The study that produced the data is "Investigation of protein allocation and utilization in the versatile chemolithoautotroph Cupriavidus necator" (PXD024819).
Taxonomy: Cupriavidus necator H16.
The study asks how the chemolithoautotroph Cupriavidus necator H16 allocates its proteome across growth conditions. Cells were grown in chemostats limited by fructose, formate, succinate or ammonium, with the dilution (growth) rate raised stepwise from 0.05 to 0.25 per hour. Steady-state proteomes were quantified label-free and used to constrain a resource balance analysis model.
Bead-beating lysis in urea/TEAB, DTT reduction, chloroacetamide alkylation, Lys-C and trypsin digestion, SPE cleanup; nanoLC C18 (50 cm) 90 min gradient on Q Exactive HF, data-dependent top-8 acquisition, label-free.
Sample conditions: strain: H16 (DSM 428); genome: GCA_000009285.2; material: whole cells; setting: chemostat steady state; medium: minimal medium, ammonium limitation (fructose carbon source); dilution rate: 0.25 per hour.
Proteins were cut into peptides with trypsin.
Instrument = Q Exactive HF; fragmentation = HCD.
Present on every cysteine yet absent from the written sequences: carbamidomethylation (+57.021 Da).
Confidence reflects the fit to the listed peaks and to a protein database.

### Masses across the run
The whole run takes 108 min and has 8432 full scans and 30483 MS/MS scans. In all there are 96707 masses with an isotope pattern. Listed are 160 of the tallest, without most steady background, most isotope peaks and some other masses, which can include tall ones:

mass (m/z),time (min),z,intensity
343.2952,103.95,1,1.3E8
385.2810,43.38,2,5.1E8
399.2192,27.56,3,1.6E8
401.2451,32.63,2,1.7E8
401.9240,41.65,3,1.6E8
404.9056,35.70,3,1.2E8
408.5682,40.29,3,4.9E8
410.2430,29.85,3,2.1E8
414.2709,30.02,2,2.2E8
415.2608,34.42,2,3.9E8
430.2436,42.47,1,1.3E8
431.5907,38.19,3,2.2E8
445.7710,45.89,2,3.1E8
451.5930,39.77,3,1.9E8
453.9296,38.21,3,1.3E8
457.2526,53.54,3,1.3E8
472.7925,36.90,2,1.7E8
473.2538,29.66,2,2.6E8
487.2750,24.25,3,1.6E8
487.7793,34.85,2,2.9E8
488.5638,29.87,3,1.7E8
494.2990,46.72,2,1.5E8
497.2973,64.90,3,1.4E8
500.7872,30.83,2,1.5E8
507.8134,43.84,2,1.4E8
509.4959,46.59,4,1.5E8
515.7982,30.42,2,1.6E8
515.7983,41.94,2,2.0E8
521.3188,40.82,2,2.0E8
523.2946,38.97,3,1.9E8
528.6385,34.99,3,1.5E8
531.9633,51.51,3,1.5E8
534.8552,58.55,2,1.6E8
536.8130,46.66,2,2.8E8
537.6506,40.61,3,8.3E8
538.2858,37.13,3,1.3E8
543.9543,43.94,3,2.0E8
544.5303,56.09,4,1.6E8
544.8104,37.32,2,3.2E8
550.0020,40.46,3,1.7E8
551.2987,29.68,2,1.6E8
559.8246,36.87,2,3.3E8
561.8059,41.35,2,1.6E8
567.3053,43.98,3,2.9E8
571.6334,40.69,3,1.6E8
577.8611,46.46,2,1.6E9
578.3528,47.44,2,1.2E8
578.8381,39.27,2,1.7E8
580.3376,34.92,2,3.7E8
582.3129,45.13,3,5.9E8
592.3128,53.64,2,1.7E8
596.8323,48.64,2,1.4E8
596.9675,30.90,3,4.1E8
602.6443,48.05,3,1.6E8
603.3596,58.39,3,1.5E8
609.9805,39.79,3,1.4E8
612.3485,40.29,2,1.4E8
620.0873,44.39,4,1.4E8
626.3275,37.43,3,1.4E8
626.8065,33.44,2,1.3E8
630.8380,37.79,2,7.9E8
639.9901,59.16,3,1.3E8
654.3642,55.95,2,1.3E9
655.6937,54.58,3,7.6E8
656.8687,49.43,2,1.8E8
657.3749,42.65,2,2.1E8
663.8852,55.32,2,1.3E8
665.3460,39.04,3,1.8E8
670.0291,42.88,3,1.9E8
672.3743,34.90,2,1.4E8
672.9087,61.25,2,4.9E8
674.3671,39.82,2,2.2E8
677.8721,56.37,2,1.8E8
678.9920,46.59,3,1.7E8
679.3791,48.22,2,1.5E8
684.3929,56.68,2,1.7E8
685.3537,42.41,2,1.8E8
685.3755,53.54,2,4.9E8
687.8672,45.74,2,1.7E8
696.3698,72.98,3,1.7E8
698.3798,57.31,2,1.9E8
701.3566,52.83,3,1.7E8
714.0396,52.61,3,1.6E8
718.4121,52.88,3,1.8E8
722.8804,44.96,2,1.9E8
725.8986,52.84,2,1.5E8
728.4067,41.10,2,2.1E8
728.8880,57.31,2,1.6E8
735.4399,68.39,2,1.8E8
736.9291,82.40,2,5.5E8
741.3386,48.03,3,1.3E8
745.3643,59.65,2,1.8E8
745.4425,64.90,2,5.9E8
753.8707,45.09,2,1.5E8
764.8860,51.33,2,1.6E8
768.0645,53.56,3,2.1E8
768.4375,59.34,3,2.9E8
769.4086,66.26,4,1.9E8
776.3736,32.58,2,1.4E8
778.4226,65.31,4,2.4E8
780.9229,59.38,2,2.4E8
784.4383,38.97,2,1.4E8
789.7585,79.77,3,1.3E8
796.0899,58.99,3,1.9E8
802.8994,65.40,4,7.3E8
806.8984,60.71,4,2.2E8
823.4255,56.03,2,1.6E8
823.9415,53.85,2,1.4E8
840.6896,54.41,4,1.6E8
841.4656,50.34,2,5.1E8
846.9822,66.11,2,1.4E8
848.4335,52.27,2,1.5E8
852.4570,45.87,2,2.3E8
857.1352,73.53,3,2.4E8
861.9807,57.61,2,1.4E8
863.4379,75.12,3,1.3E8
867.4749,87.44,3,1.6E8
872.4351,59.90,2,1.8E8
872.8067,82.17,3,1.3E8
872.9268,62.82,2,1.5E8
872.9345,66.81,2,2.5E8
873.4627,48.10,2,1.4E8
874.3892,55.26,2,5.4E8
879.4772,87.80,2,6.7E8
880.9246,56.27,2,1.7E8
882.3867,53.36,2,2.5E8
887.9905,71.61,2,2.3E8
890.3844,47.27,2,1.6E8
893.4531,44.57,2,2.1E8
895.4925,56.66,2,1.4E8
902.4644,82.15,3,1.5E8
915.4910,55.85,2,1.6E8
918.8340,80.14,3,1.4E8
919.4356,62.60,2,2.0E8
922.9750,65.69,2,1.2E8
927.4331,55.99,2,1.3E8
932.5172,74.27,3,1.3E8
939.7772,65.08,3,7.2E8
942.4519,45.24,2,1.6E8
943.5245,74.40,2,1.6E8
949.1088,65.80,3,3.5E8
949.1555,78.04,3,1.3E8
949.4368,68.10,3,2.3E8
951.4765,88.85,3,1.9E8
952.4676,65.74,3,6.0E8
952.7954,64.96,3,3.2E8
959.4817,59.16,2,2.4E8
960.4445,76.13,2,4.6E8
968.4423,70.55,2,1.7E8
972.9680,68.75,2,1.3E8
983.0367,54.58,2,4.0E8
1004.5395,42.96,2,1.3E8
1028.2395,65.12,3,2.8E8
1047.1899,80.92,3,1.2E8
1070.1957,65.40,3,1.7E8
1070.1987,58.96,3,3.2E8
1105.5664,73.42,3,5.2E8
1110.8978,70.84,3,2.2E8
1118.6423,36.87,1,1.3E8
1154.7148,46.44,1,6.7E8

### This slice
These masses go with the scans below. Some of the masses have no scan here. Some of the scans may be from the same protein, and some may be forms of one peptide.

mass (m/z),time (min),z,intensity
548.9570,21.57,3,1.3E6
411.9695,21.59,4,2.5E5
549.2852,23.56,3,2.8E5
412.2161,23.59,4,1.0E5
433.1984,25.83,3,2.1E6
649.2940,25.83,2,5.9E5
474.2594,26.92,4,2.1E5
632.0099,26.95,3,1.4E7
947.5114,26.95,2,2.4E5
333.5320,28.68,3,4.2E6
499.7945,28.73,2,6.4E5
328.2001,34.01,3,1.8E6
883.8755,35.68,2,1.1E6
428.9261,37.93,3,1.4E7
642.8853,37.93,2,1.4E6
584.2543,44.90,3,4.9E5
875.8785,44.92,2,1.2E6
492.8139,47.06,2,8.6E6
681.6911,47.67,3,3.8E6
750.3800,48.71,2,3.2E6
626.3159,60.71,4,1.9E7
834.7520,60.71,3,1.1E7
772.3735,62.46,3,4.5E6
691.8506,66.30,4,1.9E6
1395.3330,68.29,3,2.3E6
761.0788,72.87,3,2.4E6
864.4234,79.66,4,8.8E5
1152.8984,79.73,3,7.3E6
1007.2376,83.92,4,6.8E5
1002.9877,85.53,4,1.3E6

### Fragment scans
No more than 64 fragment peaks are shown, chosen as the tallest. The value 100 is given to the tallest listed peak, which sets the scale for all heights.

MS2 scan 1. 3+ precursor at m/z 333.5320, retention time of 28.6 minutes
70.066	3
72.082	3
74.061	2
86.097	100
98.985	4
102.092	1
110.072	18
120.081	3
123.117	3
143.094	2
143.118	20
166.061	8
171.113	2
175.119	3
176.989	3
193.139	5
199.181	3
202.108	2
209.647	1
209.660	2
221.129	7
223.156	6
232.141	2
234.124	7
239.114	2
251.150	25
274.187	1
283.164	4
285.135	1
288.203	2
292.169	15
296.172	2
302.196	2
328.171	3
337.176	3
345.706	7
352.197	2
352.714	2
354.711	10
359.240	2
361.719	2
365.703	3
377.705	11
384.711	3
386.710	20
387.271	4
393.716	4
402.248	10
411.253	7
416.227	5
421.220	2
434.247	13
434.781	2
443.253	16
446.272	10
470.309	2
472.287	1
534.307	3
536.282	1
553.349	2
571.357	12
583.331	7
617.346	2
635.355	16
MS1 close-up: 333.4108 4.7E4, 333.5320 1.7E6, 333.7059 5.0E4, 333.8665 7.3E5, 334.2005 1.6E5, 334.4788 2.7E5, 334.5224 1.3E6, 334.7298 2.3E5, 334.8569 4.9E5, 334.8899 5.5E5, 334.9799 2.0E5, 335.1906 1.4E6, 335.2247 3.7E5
Top candidate: LLHTM(+15.99)LRV [high, 99%]
Fragment annotation:
72.082: immonium V
74.061: immonium T
86.097: immonium L/I
110.072: immonium H
199.181: a2
223.156: internal LH-CO
239.114: internal HT
251.150: internal LH
274.187: y2
352.197: internal LHT
354.711: y6-CH4SO++
377.705: y6-H2O++
386.710: y6++
387.271: y3
411.253: y7-CH4SO++
434.247: y7-H2O++
443.253: y7++
470.309: y4-CH4SO
534.307: y4
571.357: y5-CH4SO
617.346: y5-H2O
635.355: y5

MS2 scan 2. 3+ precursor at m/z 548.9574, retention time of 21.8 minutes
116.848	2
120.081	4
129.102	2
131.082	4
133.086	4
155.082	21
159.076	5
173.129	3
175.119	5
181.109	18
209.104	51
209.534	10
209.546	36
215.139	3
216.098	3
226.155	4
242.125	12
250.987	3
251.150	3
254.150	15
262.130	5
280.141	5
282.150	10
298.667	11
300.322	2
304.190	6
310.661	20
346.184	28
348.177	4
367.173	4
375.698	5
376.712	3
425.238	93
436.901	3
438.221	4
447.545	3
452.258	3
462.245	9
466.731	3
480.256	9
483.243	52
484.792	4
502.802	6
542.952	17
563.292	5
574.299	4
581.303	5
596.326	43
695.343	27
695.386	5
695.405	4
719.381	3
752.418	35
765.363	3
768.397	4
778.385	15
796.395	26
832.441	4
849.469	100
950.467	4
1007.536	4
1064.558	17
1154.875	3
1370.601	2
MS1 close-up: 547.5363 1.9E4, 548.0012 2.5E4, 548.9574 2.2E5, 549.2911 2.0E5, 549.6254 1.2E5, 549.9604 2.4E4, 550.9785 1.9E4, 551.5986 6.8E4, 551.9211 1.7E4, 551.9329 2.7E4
Top candidate: HAASLTGGTPGVLHGNR [high, 99%]
Fragment annotation:
131.082: internal AS-CO
155.082: internal PG
159.076: internal AS
175.119: y1
181.109: a2
209.104: b2
215.139: internal LT
216.098: internal TGG
242.125: y4++
251.150: internal LH
254.150: internal PGV
262.130: b3-H2O
280.141: b3
282.150: b6-H2O++
298.667: y5++
310.661: b7-H2O++
346.184: y3
348.177: b8++
367.173: b4
376.712: y7++
425.238: y8++
438.221: b10-H2O++
462.245: b5-H2O
466.731: b11-H2O++
480.256: b5
483.243: y4
542.952: precursor-H2O+++
563.292: b6-H2O
574.299: y12-H2O++
581.303: b6
596.326: y5
695.343: b8
752.418: y7
768.397: a9
778.385: b9-H2O
796.395: b9
832.441: y8-NH3
849.469: y8
950.467: b11
1007.536: y10
1064.558: y11

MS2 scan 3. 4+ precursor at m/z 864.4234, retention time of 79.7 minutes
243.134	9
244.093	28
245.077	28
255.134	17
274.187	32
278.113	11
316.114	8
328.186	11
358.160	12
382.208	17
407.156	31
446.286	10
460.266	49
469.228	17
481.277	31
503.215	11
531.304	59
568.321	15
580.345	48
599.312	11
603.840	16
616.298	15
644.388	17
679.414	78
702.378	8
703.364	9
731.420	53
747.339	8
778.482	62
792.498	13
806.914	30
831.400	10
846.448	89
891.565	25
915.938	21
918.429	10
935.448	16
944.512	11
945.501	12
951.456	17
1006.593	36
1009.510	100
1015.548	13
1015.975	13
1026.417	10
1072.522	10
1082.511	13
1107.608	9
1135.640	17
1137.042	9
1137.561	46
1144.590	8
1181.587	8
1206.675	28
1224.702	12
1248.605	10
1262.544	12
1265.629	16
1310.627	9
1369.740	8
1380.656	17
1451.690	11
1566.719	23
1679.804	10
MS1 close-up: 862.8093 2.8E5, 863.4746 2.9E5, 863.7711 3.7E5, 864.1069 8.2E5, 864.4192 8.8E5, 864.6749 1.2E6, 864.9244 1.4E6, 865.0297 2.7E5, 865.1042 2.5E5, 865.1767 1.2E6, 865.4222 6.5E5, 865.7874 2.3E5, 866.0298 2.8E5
Top candidate: VPANVVVVLDEAYNEYLDADQQYDSLAWVR [high, 98%]
Fragment annotation:
244.093: internal NE
245.077: internal DE
274.187: y2
278.113: internal YN
316.114: internal DEA
328.186: internal VLD
358.160: internal LDE
382.208: b4
407.156: internal YNE
460.266: y3
481.277: b5
531.304: y4
580.345: b6
644.388: y5
679.414: b7
731.420: y6
778.482: b8
831.400: y14-H2O++
846.448: y7
891.565: b9
1006.593: b10
1009.510: y8
1135.640: b11
1137.561: y9
1206.675: b12
1248.605: y10-NH3
1265.629: y10
1369.740: b13
1380.656: y11
1451.690: y12
1566.719: y13
1679.804: y14

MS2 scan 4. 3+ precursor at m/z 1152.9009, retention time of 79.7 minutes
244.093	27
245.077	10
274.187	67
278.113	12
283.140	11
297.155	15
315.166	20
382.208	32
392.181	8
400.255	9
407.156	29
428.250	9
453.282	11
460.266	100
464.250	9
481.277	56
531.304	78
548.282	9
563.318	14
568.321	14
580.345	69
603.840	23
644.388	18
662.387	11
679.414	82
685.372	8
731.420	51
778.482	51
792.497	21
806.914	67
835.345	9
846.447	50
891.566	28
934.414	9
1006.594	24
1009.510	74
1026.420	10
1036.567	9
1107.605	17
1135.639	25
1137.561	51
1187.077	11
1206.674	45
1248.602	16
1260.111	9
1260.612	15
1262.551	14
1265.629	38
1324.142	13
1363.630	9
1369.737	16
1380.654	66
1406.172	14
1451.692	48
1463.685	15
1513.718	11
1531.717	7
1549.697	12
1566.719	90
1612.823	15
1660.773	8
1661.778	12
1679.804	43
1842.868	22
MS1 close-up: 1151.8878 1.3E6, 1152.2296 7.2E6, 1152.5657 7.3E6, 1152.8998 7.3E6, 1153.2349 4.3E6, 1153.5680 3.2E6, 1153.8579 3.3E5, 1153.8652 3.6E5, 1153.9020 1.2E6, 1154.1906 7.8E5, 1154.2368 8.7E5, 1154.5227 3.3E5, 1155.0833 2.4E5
Top candidate: VPANVVVVLDEAYNEYLDADQQYDSLAWVR picked at isotope +2 [high, 98%]
Fragment annotation:
244.093: internal NE
245.077: internal DE
274.187: y2
278.113: internal YN
283.140: internal PAN
382.208: b4
392.181: internal YLD
407.156: internal YNE
453.282: a5
460.266: y3
464.250: b5-NH3
481.277: b5
531.304: y4
563.318: b6-NH3
580.345: b6
644.388: y5
662.387: b7-NH3
679.414: b7
731.420: y6
778.482: b8
846.447: y7
891.566: b9
1006.594: b10
1009.510: y8
1135.639: b11
1137.561: y9
1206.674: b12
1248.602: y10-NH3
1265.629: y10
1363.630: y11-NH3
1369.737: b13
1380.654: y11
1451.692: y12
1549.697: y13-NH3
1566.719: y13
1612.823: b15
1661.778: y14-H2O
1679.804: y14
1842.868: y15

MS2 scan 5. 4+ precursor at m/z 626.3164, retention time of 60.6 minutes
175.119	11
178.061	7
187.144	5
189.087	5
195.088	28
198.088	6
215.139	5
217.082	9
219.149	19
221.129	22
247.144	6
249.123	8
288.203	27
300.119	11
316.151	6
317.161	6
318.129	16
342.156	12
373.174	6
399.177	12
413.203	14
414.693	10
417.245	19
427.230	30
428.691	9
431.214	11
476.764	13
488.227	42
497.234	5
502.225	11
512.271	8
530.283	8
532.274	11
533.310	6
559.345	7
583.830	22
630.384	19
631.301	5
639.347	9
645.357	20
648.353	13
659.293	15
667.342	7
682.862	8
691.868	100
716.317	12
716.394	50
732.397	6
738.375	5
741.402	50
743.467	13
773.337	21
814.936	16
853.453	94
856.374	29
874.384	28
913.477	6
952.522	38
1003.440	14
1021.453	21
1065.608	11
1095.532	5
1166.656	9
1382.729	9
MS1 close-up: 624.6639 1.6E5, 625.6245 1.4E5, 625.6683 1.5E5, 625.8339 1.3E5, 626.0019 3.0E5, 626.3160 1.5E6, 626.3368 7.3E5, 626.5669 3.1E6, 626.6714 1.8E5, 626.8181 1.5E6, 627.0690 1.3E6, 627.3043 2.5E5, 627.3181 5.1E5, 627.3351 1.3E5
Top candidate: GHFGPYGGTFVSETLVHALDELR [high, 99%]
Fragment annotation:
175.119: y1
187.144: internal TL-CO
189.087: internal SE-CO
195.088: b2
215.139: internal TL
217.082: internal SE
219.149: internal FV-CO
221.129: internal TF-CO
247.144: internal FV
249.123: internal TF
288.203: y2
300.119: internal SET-H2O
316.151: internal VSE
318.129: internal SET
342.156: b3
399.177: b4
417.245: y3
427.230: y7++
428.691: b9-H2O++
431.214: internal SETL
476.764: y8++
502.225: b10-H2O++
532.274: y4
533.310: y9++
583.830: y10++
631.301: a6
639.347: y11-H2O++
645.357: y5
648.353: y11++
659.293: b6
682.862: y12-H2O++
691.868: y12++
716.317: b7
716.394: y6
732.397: y13-H2O++
741.402: y13++
773.337: b8
814.936: y14++
853.453: y7
856.374: b9-H2O
874.384: b9
913.477: y17-H2O++
952.522: y8
1003.440: b10-H2O
1021.453: b10
1065.608: y9
1166.656: y10
1382.729: y12

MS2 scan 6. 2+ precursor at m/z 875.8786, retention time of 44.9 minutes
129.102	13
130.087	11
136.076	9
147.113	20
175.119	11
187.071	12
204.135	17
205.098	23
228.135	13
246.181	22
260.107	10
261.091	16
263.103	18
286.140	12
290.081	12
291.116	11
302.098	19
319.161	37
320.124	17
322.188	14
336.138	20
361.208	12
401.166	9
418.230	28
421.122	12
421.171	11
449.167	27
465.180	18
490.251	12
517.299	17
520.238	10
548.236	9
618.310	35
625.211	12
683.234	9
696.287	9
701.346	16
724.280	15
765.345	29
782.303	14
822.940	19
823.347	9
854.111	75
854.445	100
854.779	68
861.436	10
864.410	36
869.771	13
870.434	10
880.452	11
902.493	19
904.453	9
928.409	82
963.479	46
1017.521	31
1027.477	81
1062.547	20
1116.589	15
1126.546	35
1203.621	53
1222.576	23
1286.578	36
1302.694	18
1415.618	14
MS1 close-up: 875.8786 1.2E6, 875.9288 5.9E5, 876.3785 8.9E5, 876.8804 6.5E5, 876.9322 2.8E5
Top candidate: FGMECVVYM(+15.99)GAEDVK [high, 99%]
Fragment annotation:
129.102: y1-H2O
130.087: y1-NH3
136.076: immonium Y
147.113: y1
205.098: b2
246.181: y2
336.138: b3
361.208: y3
421.122: internal MEC
465.180: b4
490.251: y4
618.310: y6
625.211: b5
696.287: a6
701.346: y7-CH4SO
724.280: b6
765.345: y7
823.347: b7
864.410: y8-CH4SO
928.409: y8
963.479: y9-CH4SO
1027.477: y9
1062.547: y10-CH4SO
1126.546: y10
1222.576: y11-CH4SO
1286.578: y11
1415.618: y12

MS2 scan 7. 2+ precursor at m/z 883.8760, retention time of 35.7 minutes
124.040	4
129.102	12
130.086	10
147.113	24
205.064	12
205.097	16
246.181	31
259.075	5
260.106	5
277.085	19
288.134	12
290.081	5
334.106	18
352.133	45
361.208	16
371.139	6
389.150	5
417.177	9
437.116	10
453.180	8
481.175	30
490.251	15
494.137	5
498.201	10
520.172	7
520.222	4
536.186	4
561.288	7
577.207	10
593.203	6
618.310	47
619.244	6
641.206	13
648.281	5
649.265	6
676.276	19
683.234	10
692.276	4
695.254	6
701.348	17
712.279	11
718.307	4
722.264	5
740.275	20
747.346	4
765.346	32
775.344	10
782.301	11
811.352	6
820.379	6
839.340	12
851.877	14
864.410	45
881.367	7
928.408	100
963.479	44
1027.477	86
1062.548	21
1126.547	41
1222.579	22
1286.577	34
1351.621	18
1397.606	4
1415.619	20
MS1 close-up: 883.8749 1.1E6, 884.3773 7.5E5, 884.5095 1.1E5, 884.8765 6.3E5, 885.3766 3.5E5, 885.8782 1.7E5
Relative to scan 6, this peptide measures about 15.99 Da heavier. Shared peaks include scan 6's y4, y6, y7, y8, y9, y10, y11 and y12. Moved by the same mass: scan 6's b3 to 352.133, b4 to 481.175, b5 to 641.206, b6 to 740.275, b7 to 839.340.
Top candidate: FGM(+15.99)ECVVYM(+15.99)GAEDVK [high, 99%]
Fragment annotation:
129.102: y1-H2O
130.086: y1-NH3
147.113: y1
205.064: internal GM(+15.99)
205.097: b2
246.181: y2
259.075: internal M(+15.99)E-H2O
260.106: internal CV
277.085: internal M(+15.99)E
288.134: b3-CH4SO
290.081: internal EC
334.106: internal GM(+15.99)E
352.133: b3
361.208: y3
371.139: internal ECV-H2O
389.150: internal ECV
417.177: b4-CH4SO
437.116: internal M(+15.99)EC
453.180: a4
481.175: b4
490.251: y4
494.137: internal GM(+15.99)EC
536.186: internal M(+15.99)ECV
561.288: y5
577.207: b5-CH4SO
618.310: y6
641.206: b5
676.276: b6-CH4SO
701.348: y7-CH4SO
712.279: a6
722.264: b6-H2O
740.275: b6
765.346: y7
775.344: b7-CH4SO
811.352: a7
839.340: b7
851.877: precursor-CH4SO++
864.410: y8-CH4SO
928.408: y8
963.479: y9-CH4SO
1027.477: y9
1062.548: y10-CH4SO
1126.547: y10
1222.579: y11-CH4SO
1286.577: y11
1351.621: y12-CH4SO
1397.606: y12-H2O
1415.619: y12

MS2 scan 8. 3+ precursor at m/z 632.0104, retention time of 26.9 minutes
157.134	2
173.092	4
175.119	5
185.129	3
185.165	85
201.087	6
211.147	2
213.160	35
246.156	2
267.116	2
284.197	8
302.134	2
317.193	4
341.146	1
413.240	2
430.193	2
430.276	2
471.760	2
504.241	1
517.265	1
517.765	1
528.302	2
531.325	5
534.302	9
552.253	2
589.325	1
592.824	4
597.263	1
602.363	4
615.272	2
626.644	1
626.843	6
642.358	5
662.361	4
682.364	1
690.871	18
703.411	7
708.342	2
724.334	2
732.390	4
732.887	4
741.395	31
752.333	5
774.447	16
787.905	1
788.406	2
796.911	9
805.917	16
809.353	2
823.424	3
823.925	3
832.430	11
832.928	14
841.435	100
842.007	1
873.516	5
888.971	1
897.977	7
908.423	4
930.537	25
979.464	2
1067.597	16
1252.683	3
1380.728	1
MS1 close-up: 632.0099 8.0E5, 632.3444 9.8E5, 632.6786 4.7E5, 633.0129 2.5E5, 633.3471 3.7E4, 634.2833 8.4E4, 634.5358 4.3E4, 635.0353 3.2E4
Top candidate: VIAETGAGQHGVATATIAAR [high, 99%]
Fragment annotation:
157.134: internal IA-CO
173.092: internal AT
175.119: y1
185.129: internal IA
185.165: a2
201.087: internal AE
213.160: b2
246.156: y2
284.197: b3
302.134: internal AET
317.193: y3
413.240: b4
430.276: y4
531.325: y5
534.302: y11++
589.325: y12-H2O++
602.363: y6
626.843: y13++
662.361: y14++
690.871: y15++
703.411: y7
732.390: y16-H2O++
732.887: y16-H2O++ isotope
741.395: y16++
774.447: y8
796.911: y17-H2O++
805.917: y17++
832.430: y18-H2O++
832.928: y18-NH3++
841.435: y18++
873.516: y9
888.971: y19-H2O++
897.977: y19++
930.537: y10
1067.597: y11
1252.683: y13
1380.728: y15

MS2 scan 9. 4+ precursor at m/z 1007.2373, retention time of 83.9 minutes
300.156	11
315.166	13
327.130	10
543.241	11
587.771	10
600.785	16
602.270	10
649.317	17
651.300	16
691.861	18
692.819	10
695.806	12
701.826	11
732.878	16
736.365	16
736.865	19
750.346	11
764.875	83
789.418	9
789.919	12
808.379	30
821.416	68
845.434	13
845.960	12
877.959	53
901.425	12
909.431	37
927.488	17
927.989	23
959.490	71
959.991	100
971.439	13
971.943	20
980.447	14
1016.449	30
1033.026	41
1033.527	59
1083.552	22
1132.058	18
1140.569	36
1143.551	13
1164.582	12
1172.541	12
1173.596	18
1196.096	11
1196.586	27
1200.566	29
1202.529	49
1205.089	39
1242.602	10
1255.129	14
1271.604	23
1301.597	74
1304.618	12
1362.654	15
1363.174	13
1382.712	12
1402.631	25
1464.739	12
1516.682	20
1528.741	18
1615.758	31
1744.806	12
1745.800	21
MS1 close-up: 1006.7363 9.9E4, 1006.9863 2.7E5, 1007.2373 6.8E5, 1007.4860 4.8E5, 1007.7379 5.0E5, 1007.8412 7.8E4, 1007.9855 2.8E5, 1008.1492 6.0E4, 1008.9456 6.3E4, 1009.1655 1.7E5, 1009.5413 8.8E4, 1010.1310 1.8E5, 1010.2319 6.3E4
Top candidate: DALNEAMRDWVTNVENTFYIIGTVAGPHPYPMM(+15.99)VR picked at isotope +2 [low, 50%]; DALNEAMRDWVTNVENTFYIIGTVAGPHPYPM(+15.99)MVR picked at isotope +2 [low, 50%]
Same sequence; the site is what is uncertain.
Fragment annotation for the leading candidate:
300.156: b3
315.166: internal VTN
543.241: b5
600.785: y10++
649.317: y5
651.300: b11++
692.819: b12-H2O++
701.826: b12++
732.878: y14-CH4SO++
736.365: y13++
736.865: y13++ isotope
764.875: y14++
789.418: y15-CH4SO++
789.919: y15-CH4SO++ isotope
808.379: b14++
821.416: y15++
845.434: y7-CH4SO
845.960: y16-CH4SO++
877.959: y16++
901.425: b8
909.431: y7
927.488: y17-CH4SO++
927.989: y17-CH4SO++ isotope
959.490: y17++
959.991: y17++ isotope
971.439: b17-H2O++
971.943: b17-NH3++
980.447: b17++
1016.449: b9
1033.026: y18++
1033.527: y18++ isotope
1083.552: y19++
1132.058: y20-NH3++
1140.569: y20++
1143.551: y9
1196.096: y21-H2O++
1196.586: y21-NH3++
1200.566: y10
1202.529: b10
1205.089: y21++
1271.604: y11
1301.597: b11
1402.631: b12
1464.739: y14-CH4SO
1516.682: b13
1528.741: y14
1615.758: b14
1744.806: b15
1745.800: b15 isotope

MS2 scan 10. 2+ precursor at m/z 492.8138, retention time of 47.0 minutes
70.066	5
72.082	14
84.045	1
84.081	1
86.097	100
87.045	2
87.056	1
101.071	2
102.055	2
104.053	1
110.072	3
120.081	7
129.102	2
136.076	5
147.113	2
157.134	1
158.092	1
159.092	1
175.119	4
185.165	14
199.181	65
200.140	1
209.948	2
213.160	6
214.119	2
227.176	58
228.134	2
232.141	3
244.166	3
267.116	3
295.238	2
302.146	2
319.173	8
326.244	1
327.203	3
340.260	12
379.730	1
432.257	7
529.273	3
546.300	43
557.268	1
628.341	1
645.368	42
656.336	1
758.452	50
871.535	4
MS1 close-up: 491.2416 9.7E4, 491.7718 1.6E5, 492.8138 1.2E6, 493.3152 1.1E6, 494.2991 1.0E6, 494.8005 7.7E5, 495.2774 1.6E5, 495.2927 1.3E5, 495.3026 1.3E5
Top candidate: LLLVNLSGR [high, 99%]
Fragment annotation:
72.082: immonium V
86.097: immonium L/I
87.056: immonium N
158.092: y1-NH3
175.119: y1
185.165: internal LV-CO
199.181: a2
200.140: internal NL-CO
213.160: internal LV
214.119: internal VN
227.176: b2
228.134: internal NL
232.141: y2
302.146: y3-NH3
319.173: y3
326.244: internal LLV
327.203: internal LVN
340.260: b3
379.730: y7++
432.257: y4
529.273: y5-NH3
546.300: y5
628.341: y6-NH3
645.368: y6
758.452: y7
871.535: y8

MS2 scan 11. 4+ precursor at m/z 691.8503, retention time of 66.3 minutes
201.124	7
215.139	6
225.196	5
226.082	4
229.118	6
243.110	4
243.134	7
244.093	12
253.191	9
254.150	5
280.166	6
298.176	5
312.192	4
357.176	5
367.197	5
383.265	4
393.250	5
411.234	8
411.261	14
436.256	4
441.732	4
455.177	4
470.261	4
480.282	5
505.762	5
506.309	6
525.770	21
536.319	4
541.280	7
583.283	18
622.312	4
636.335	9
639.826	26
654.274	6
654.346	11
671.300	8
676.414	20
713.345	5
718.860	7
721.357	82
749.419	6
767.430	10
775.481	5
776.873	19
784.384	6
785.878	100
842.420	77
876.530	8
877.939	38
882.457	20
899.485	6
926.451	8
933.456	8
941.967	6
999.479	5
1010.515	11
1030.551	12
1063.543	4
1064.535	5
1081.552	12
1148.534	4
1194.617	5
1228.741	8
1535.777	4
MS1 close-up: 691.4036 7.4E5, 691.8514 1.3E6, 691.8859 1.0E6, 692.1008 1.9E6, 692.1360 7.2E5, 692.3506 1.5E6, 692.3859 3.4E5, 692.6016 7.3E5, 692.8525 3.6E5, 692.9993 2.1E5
Top candidate: no peptide assigned
Part of the spectrum fits: IDDPRGLEQAVNQVPGVVTVGLFALR/4 at m/z 691.63, with b2 229.118, y4 506.309, y6 676.414, y7 775.481, y8 876.530, b11 1194.617, y12 1228.741, b14 1535.777

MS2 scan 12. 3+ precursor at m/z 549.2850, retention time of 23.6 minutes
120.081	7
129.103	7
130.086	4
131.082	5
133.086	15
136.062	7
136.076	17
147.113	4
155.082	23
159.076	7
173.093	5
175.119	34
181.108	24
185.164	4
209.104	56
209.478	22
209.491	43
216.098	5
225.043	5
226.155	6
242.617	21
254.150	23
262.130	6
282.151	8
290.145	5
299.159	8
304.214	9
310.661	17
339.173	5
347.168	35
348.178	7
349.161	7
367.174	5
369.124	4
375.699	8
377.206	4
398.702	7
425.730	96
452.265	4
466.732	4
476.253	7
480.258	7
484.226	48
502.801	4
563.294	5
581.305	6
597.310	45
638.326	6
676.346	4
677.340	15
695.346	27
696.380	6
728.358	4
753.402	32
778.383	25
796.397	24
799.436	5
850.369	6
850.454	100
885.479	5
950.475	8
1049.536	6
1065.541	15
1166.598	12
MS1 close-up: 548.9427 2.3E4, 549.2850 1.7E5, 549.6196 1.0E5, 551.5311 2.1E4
Compared with scan 2, this peptide measures about 0.98 Da heavier. Shared peaks include that scan's b4, b5, b6, b8, b8++, b9, b11 and y1. Moved by the same mass, divided by the ion's charge: scan 2's y3 to 347.168, y4 to 484.226, y4++ to 242.617, y5 to 597.310, y5++ to 299.159.
Top candidate: HAASLTGGTPGVLHGN(+0.98)R [high, 98%]
Fragment annotation:
131.082: internal AS-CO
155.082: internal PG
159.076: internal AS
175.119: y1
181.108: a2
209.104: b2
216.098: internal TGG
242.617: y4++
254.150: internal PGV
262.130: b3-H2O
282.151: b6-H2O++
290.145: y2
299.159: y5++
310.661: b7-H2O++
339.173: b8-H2O++
347.168: y3
348.178: b8++
349.161: b4-H2O
367.174: b4
377.206: y7++
398.702: b9++
425.730: y8++
452.265: a5
466.732: b11-H2O++
476.253: y9++
480.258: b5
484.226: y4
563.294: b6-H2O
581.305: b6
597.310: y5
638.326: b7
677.340: b8-H2O
695.346: b8
696.380: y6
753.402: y7
778.383: b9-H2O
796.397: b9
850.454: y8
950.475: b11
1049.536: b12
1065.541: y11
1166.598: y12

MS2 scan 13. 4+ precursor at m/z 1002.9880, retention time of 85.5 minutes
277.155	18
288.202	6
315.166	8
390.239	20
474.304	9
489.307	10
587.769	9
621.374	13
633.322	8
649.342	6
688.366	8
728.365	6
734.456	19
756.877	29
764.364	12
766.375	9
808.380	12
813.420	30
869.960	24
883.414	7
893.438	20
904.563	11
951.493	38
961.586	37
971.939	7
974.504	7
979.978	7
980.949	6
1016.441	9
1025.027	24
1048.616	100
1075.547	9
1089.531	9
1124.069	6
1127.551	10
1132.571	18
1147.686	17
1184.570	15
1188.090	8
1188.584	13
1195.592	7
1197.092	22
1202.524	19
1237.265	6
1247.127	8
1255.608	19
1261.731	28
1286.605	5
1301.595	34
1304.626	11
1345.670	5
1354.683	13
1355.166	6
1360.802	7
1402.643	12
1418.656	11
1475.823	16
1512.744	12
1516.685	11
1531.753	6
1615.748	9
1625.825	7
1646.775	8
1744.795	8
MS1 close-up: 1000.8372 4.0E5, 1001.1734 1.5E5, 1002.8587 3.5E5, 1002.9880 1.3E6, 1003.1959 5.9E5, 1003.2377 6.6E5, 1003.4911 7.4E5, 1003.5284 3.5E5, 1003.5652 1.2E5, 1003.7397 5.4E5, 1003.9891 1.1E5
Top candidate: DALNEAMRDWVTNVENTFYIIGTVAGPHPYPMMVR picked at isotope +1 [high, 99%]
Fragment annotation:
277.155: internal YI
315.166: internal VTN
390.239: internal YII
633.322: y5
728.365: y13++
756.877: y14++
808.380: b14++
813.420: y15++
869.960: y16++
883.414: b8-H2O
893.438: y7
951.493: y17++
971.939: b17-NH3++
1016.441: b9
1025.027: y18++
1075.547: y19++
1127.551: y9
1132.571: y20++
1184.570: y10
1188.090: y21-H2O++
1188.584: y21-NH3++
1197.092: y21++
1202.524: b10
1255.608: y11
1301.595: b11
1345.670: y24-NH3++
1354.683: y12
1402.643: b12
1512.744: y14
1516.685: b13
1615.748: b14
1625.825: y15
1744.795: b15

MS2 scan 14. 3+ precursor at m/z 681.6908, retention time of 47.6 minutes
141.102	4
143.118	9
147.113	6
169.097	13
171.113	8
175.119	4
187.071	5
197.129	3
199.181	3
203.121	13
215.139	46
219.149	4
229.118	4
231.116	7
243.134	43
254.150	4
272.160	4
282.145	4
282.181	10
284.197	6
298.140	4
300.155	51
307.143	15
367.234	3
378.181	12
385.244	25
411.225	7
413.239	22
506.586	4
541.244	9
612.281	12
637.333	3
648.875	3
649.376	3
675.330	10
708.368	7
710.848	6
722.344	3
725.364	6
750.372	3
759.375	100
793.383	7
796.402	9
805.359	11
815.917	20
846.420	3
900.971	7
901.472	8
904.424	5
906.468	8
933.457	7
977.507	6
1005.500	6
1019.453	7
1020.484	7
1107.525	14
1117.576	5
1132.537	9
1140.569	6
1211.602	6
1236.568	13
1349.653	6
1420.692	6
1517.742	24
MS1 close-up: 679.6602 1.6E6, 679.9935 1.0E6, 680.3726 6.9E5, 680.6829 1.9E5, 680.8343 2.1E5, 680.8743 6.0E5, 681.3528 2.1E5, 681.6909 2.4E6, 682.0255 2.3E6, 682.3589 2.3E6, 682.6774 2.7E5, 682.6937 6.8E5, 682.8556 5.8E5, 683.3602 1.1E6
Top candidate: IEGIIPALESSHAIAYACK [high, 99%]
Fragment annotation:
141.102: internal PA-CO
143.118: internal GI-CO
147.113: y1
169.097: internal PA
171.113: internal GI
187.071: internal EG
215.139: a2
243.134: b2
272.160: a3
282.145: b3-H2O
282.181: internal IPA
284.197: internal GII
300.155: b3
307.143: y2
378.181: y3
385.244: a4
411.225: internal PALE
413.239: b4
541.244: y4
612.281: y5
675.330: y12++
710.848: y13++
725.364: y6
750.372: y14-H2O++
759.375: y14++
796.402: y7
815.917: y15++
900.971: y17++
901.472: y17++ isotope
933.457: y8
1020.484: y9
1107.525: y10
1236.568: y11
1349.653: y12
1420.692: y13
1517.742: y14

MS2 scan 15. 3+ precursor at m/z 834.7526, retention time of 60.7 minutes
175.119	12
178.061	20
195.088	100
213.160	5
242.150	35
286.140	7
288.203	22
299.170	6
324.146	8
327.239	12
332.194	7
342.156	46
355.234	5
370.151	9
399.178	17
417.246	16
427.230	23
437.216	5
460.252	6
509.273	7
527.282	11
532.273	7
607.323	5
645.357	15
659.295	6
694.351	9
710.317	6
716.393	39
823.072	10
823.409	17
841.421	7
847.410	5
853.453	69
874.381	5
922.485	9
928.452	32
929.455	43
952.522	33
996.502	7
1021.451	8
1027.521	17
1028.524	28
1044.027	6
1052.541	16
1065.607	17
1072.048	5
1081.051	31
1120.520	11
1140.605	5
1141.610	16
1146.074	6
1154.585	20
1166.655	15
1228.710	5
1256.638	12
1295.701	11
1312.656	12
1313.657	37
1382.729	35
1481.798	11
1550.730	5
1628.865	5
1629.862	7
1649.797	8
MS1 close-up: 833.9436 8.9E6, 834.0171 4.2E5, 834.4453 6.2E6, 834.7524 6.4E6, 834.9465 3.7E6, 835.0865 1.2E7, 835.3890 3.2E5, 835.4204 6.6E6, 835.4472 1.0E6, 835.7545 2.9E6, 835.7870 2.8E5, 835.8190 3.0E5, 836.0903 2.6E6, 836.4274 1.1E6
The same neutral mass as scan 5, at another charge and at about the same time. Recurring here: scan 5's y5, y6, y7, y7++, y8, y9, y10 and y12.
Top candidate: GHFGPYGGTFVSETLVHALDELR [high, 99%]
Fragment annotation:
175.119: y1
195.088: b2
213.160: internal LV
288.203: y2
324.146: b3-H2O
342.156: b3
399.178: b4
417.246: y3
427.230: y7++
437.216: internal HALD
532.273: y4
645.357: y5
659.295: b6
710.317: b14-H2O++
716.393: y6
853.453: y7
874.381: b9
922.485: y17++
929.455: b18++
952.522: y8
1021.451: b10
1044.027: y19-NH3++
1052.541: y19++
1065.607: y9
1072.048: y20-H2O++
1081.051: y20++
1120.520: b11
1146.074: y21-NH3++
1154.585: y21++
1166.655: y10
1295.701: y11
1382.729: y12
1481.798: y13
1550.730: b15
1628.865: y14
1629.862: y14 isotope
1649.797: b16
Likely also present: IGALGDLVSFSFQANK/2 at m/z 833.94, with b3 242.150, y3 332.194, b4 355.234, y4 460.252, b6 527.282, y5 607.323, y6 694.351, y7 841.421, y8 928.452, y9 1027.521, y10 1140.605, y12 1312.656

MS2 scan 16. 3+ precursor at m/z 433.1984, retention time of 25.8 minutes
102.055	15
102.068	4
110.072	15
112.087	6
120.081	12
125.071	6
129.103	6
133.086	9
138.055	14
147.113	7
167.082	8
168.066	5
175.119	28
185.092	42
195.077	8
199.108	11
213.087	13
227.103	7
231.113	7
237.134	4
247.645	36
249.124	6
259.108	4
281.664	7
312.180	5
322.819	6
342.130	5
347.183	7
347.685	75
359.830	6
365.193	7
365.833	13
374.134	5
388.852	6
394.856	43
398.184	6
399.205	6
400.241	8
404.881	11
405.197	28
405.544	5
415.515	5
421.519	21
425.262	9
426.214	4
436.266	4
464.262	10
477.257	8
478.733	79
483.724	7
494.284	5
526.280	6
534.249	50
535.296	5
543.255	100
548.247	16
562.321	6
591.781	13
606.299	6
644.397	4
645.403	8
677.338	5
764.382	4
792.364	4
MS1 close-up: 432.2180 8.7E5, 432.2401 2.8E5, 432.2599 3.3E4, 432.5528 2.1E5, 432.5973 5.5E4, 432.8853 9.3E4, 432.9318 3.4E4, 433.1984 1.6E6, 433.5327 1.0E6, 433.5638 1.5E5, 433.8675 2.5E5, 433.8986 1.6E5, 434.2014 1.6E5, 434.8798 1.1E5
Top candidate: DPEFDAEYRR [high, 99%]
Fragment annotation:
102.055: immonium E
112.087: immonium R-NH3
120.081: immonium F
175.119: y1
185.092: a2
195.077: b2-H2O
199.108: internal PE-CO
213.087: b2
227.103: internal PE
247.645: y3++
342.130: b3
347.685: y5++
394.856: y9+++
405.197: y6++
477.257: y3-NH3
478.733: y7++
494.284: y3
534.249: y8-H2O++
543.255: y8++
591.781: y9++
606.299: y4-NH3
677.338: y5-NH3
792.364: y6-NH3

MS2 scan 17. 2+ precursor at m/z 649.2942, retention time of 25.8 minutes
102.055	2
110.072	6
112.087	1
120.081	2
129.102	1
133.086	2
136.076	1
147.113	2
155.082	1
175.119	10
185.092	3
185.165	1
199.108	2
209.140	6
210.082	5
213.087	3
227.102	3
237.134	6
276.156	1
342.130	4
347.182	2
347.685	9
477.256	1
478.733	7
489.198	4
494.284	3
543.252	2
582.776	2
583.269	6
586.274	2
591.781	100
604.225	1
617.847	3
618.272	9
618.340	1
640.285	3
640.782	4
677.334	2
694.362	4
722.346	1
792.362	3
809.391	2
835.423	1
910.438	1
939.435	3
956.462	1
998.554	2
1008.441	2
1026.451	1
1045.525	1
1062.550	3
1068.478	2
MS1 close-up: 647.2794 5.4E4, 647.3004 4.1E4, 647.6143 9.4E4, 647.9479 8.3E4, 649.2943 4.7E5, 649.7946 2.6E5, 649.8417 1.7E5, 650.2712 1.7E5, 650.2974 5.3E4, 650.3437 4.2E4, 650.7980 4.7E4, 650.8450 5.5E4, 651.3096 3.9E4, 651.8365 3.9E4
The same neutral mass as scan 16, in a different charge state and at about the same time. Shared peaks include scan 16's b2, b3, y1, y3, y5++, y7++, y8++ and y9++.
Top candidate: DPEFDAEYRR [high, 99%]
Fragment annotation:
102.055: immonium E
112.087: immonium R-NH3
120.081: immonium F
136.076: immonium Y
175.119: y1
185.092: a2
199.108: internal PE-CO
213.087: b2
227.102: internal PE
342.130: b3
347.685: y5++
477.256: y3-NH3
478.733: y7++
489.198: b4
494.284: y3
543.252: y8++
582.776: y9-H2O++
583.269: y9-NH3++
591.781: y9++
604.225: b5
640.285: precursor-H2O++
640.782: precursor-NH3++
677.334: y5-NH3
694.362: y5
792.362: y6-NH3
809.391: y6
939.435: y7-NH3
956.462: y7
1068.478: y8-NH3

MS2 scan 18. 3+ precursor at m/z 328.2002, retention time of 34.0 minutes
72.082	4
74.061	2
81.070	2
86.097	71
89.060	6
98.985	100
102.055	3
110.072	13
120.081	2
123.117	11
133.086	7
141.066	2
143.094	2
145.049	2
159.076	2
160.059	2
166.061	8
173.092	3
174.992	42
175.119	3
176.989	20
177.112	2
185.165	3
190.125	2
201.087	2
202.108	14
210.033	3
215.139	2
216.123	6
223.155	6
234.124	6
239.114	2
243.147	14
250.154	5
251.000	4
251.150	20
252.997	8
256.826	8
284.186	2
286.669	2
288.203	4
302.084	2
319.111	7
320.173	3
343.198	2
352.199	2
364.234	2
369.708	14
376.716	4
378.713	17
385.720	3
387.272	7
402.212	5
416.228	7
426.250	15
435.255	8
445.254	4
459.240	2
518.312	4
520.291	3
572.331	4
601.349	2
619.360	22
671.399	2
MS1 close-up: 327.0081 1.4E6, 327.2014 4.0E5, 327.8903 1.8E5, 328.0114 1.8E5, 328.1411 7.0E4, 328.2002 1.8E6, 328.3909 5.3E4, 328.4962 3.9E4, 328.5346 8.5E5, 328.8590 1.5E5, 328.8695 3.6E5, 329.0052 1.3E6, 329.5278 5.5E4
Relative to scan 1, the neutral mass is about 16.00 Da lighter. Shared peaks include that scan's y3. Moved by the same mass, divided by the ion's charge: that scan's y4 to 518.312, y5 to 619.360, y6++ to 378.713, y7++ to 435.255.
Top candidate: LLHTMLRV [high, 98%]
Fragment annotation:
72.082: immonium V
74.061: immonium T
86.097: immonium L/I
110.072: immonium H
352.199: internal LHT
364.234: b3
369.708: y6-H2O++
378.713: y6++
387.272: y3
426.250: y7-H2O++
435.255: y7++
518.312: y4
601.349: y5-H2O
619.360: y5

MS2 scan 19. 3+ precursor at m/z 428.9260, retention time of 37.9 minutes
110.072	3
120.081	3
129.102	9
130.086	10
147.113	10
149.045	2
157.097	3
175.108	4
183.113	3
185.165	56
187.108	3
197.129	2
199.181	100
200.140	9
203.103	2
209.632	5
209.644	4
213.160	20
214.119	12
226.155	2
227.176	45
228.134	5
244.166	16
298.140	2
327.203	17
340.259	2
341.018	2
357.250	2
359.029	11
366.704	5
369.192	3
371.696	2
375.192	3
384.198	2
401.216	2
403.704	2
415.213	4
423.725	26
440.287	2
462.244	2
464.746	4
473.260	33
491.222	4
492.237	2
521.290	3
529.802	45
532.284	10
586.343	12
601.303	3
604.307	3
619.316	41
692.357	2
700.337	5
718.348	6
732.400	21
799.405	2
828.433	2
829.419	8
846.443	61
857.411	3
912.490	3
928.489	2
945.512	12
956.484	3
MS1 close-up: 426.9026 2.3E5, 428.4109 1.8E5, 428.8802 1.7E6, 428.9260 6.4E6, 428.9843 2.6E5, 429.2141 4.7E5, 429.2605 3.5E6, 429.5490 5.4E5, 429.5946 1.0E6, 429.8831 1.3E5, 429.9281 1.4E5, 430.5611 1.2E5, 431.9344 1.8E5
Against scan 10, the neutral mass is about 300.14 Da heavier. Shared peaks include that scan's b2 and b3. Moved by the same mass: scan 10's y2 to 532.284 (y5 here), y3 to 619.316 (y6 here), y4 to 732.400 (y7 here), y5 to 846.443 (y8 here), y6 to 945.512 (y9 here).
Top candidate: LLLVNLSGRGDK [high, 99%]
Fragment annotation:
129.102: y1-H2O
130.086: y1-NH3
147.113: y1
185.165: internal LV-CO
199.181: a2
200.140: internal NL-CO
213.160: internal LV
214.119: internal VN
227.176: b2
228.134: internal NL
327.203: internal LVN
340.259: b3
366.704: y7++
415.213: y8-NH3++
423.725: y8++
440.287: internal LLVN
464.746: y9-NH3++
473.260: y9++
521.290: y10-NH3++
529.802: y10++
532.284: y5
586.343: y11++
601.303: y6-H2O
619.316: y6
732.400: y7
828.433: y8-H2O
829.419: y8-NH3
846.443: y8
928.489: y9-NH3
945.512: y9

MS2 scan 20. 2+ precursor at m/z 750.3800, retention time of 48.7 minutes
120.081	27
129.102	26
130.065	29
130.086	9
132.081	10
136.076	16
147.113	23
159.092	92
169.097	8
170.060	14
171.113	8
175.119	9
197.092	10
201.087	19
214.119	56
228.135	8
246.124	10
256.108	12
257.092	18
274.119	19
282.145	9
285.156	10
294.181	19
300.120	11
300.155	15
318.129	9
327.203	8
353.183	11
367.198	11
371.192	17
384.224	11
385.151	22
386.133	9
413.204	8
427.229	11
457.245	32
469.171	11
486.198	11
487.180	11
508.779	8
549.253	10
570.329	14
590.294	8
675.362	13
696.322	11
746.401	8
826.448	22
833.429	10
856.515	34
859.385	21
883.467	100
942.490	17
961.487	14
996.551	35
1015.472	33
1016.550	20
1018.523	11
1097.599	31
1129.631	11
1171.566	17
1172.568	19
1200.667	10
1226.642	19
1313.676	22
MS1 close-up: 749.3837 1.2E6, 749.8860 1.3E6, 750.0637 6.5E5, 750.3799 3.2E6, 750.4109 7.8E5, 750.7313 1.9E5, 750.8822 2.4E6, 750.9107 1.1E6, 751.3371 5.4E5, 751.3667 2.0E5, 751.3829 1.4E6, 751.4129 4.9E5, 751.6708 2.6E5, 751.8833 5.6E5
Top candidate: WSETLGGAQIYFK [high, 99%]
Fragment annotation:
120.081: immonium F
129.102: y1-H2O
130.086: y1-NH3
136.076: immonium Y
147.113: y1
159.092: immonium W
171.113: internal LG
228.135: internal LGG
246.124: a2
256.108: b2-H2O
274.119: b2
294.181: y2
300.120: internal SET-H2O
318.129: internal SET
385.151: b3-H2O
457.245: y3
486.198: b4-H2O
570.329: y4
826.448: y7
883.467: y8
996.551: y9
1097.599: y10
1226.642: y11
1313.676: y12
Likely also present: VNLGVGVYFTDEGK/2 at m/z 749.38, with b2 214.119, b3 327.203, b4 384.224, y5 549.253, y6 696.322, y7 859.385, y9 1015.472, y11 1171.566

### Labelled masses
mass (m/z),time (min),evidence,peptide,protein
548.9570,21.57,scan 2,HAASLTGGTPGVLHGNR,trpB
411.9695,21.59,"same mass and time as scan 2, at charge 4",HAASLTGGTPGVLHGNR,trpB
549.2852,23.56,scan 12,HAASLTGGTPGVLHGN(+0.98)R,trpB
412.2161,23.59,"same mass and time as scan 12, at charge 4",HAASLTGGTPGVLHGN(+0.98)R,trpB
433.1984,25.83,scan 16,DPEFDAEYRR,trpB
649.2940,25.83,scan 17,DPEFDAEYRR,trpB
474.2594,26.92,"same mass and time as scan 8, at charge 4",VIAETGAGQHGVATATIAAR,trpB
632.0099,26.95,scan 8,VIAETGAGQHGVATATIAAR,trpB
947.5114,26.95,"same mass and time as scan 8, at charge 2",VIAETGAGQHGVATATIAAR,trpB
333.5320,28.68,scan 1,LLHTM(+15.99)LRV,gloA1
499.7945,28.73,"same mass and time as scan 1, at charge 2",LLHTM(+15.99)LRV,gloA1
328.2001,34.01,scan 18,LLHTMLRV,gloA1
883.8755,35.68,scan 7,FGM(+15.99)ECVVYM(+15.99)GAEDVK,trpB
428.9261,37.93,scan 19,LLLVNLSGRGDK,trpB
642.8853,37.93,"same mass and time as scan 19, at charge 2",LLLVNLSGRGDK,trpB
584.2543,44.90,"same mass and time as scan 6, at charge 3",FGMECVVYM(+15.99)GAEDVK,trpB
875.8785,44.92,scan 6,FGMECVVYM(+15.99)GAEDVK,trpB
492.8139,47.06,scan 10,LLLVNLSGR,trpB
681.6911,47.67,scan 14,IEGIIPALESSHAIAYACK,trpB
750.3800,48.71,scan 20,WSETLGGAQIYFK,trpB
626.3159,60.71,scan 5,GHFGPYGGTFVSETLVHALDELR,trpB
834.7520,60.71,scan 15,GHFGPYGGTFVSETLVHALDELR,trpB
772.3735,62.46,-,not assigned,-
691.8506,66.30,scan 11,not assigned,-
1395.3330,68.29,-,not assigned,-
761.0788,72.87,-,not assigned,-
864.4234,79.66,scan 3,VPANVVVVLDEAYNEYLDADQQYDSLAWVR,hisC
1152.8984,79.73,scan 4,VPANVVVVLDEAYNEYLDADQQYDSLAWVR picked at isotope +2,hisC
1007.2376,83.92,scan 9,DALNEAMRDWVTNVENTFYIIGTVAGPHPYPMM(+15.99)VR picked at isotope +2 (site uncertain),trpB
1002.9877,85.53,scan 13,DALNEAMRDWVTNVENTFYIIGTVAGPHPYPMMVR picked at isotope +1,trpB

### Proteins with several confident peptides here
- Scans 2, 5, 6, 7, 8, 9, 10, 12, 13, 14, 15, 16, 17, 19 and 20: 10 peptides of Tryptophan synthase beta chain (trpB, Q0K8H5). These scans cover residues 9-31, 40-49, 67-79, 109-143, 171-205, 270-286, 345-363 and 373-384 of its 397 residues.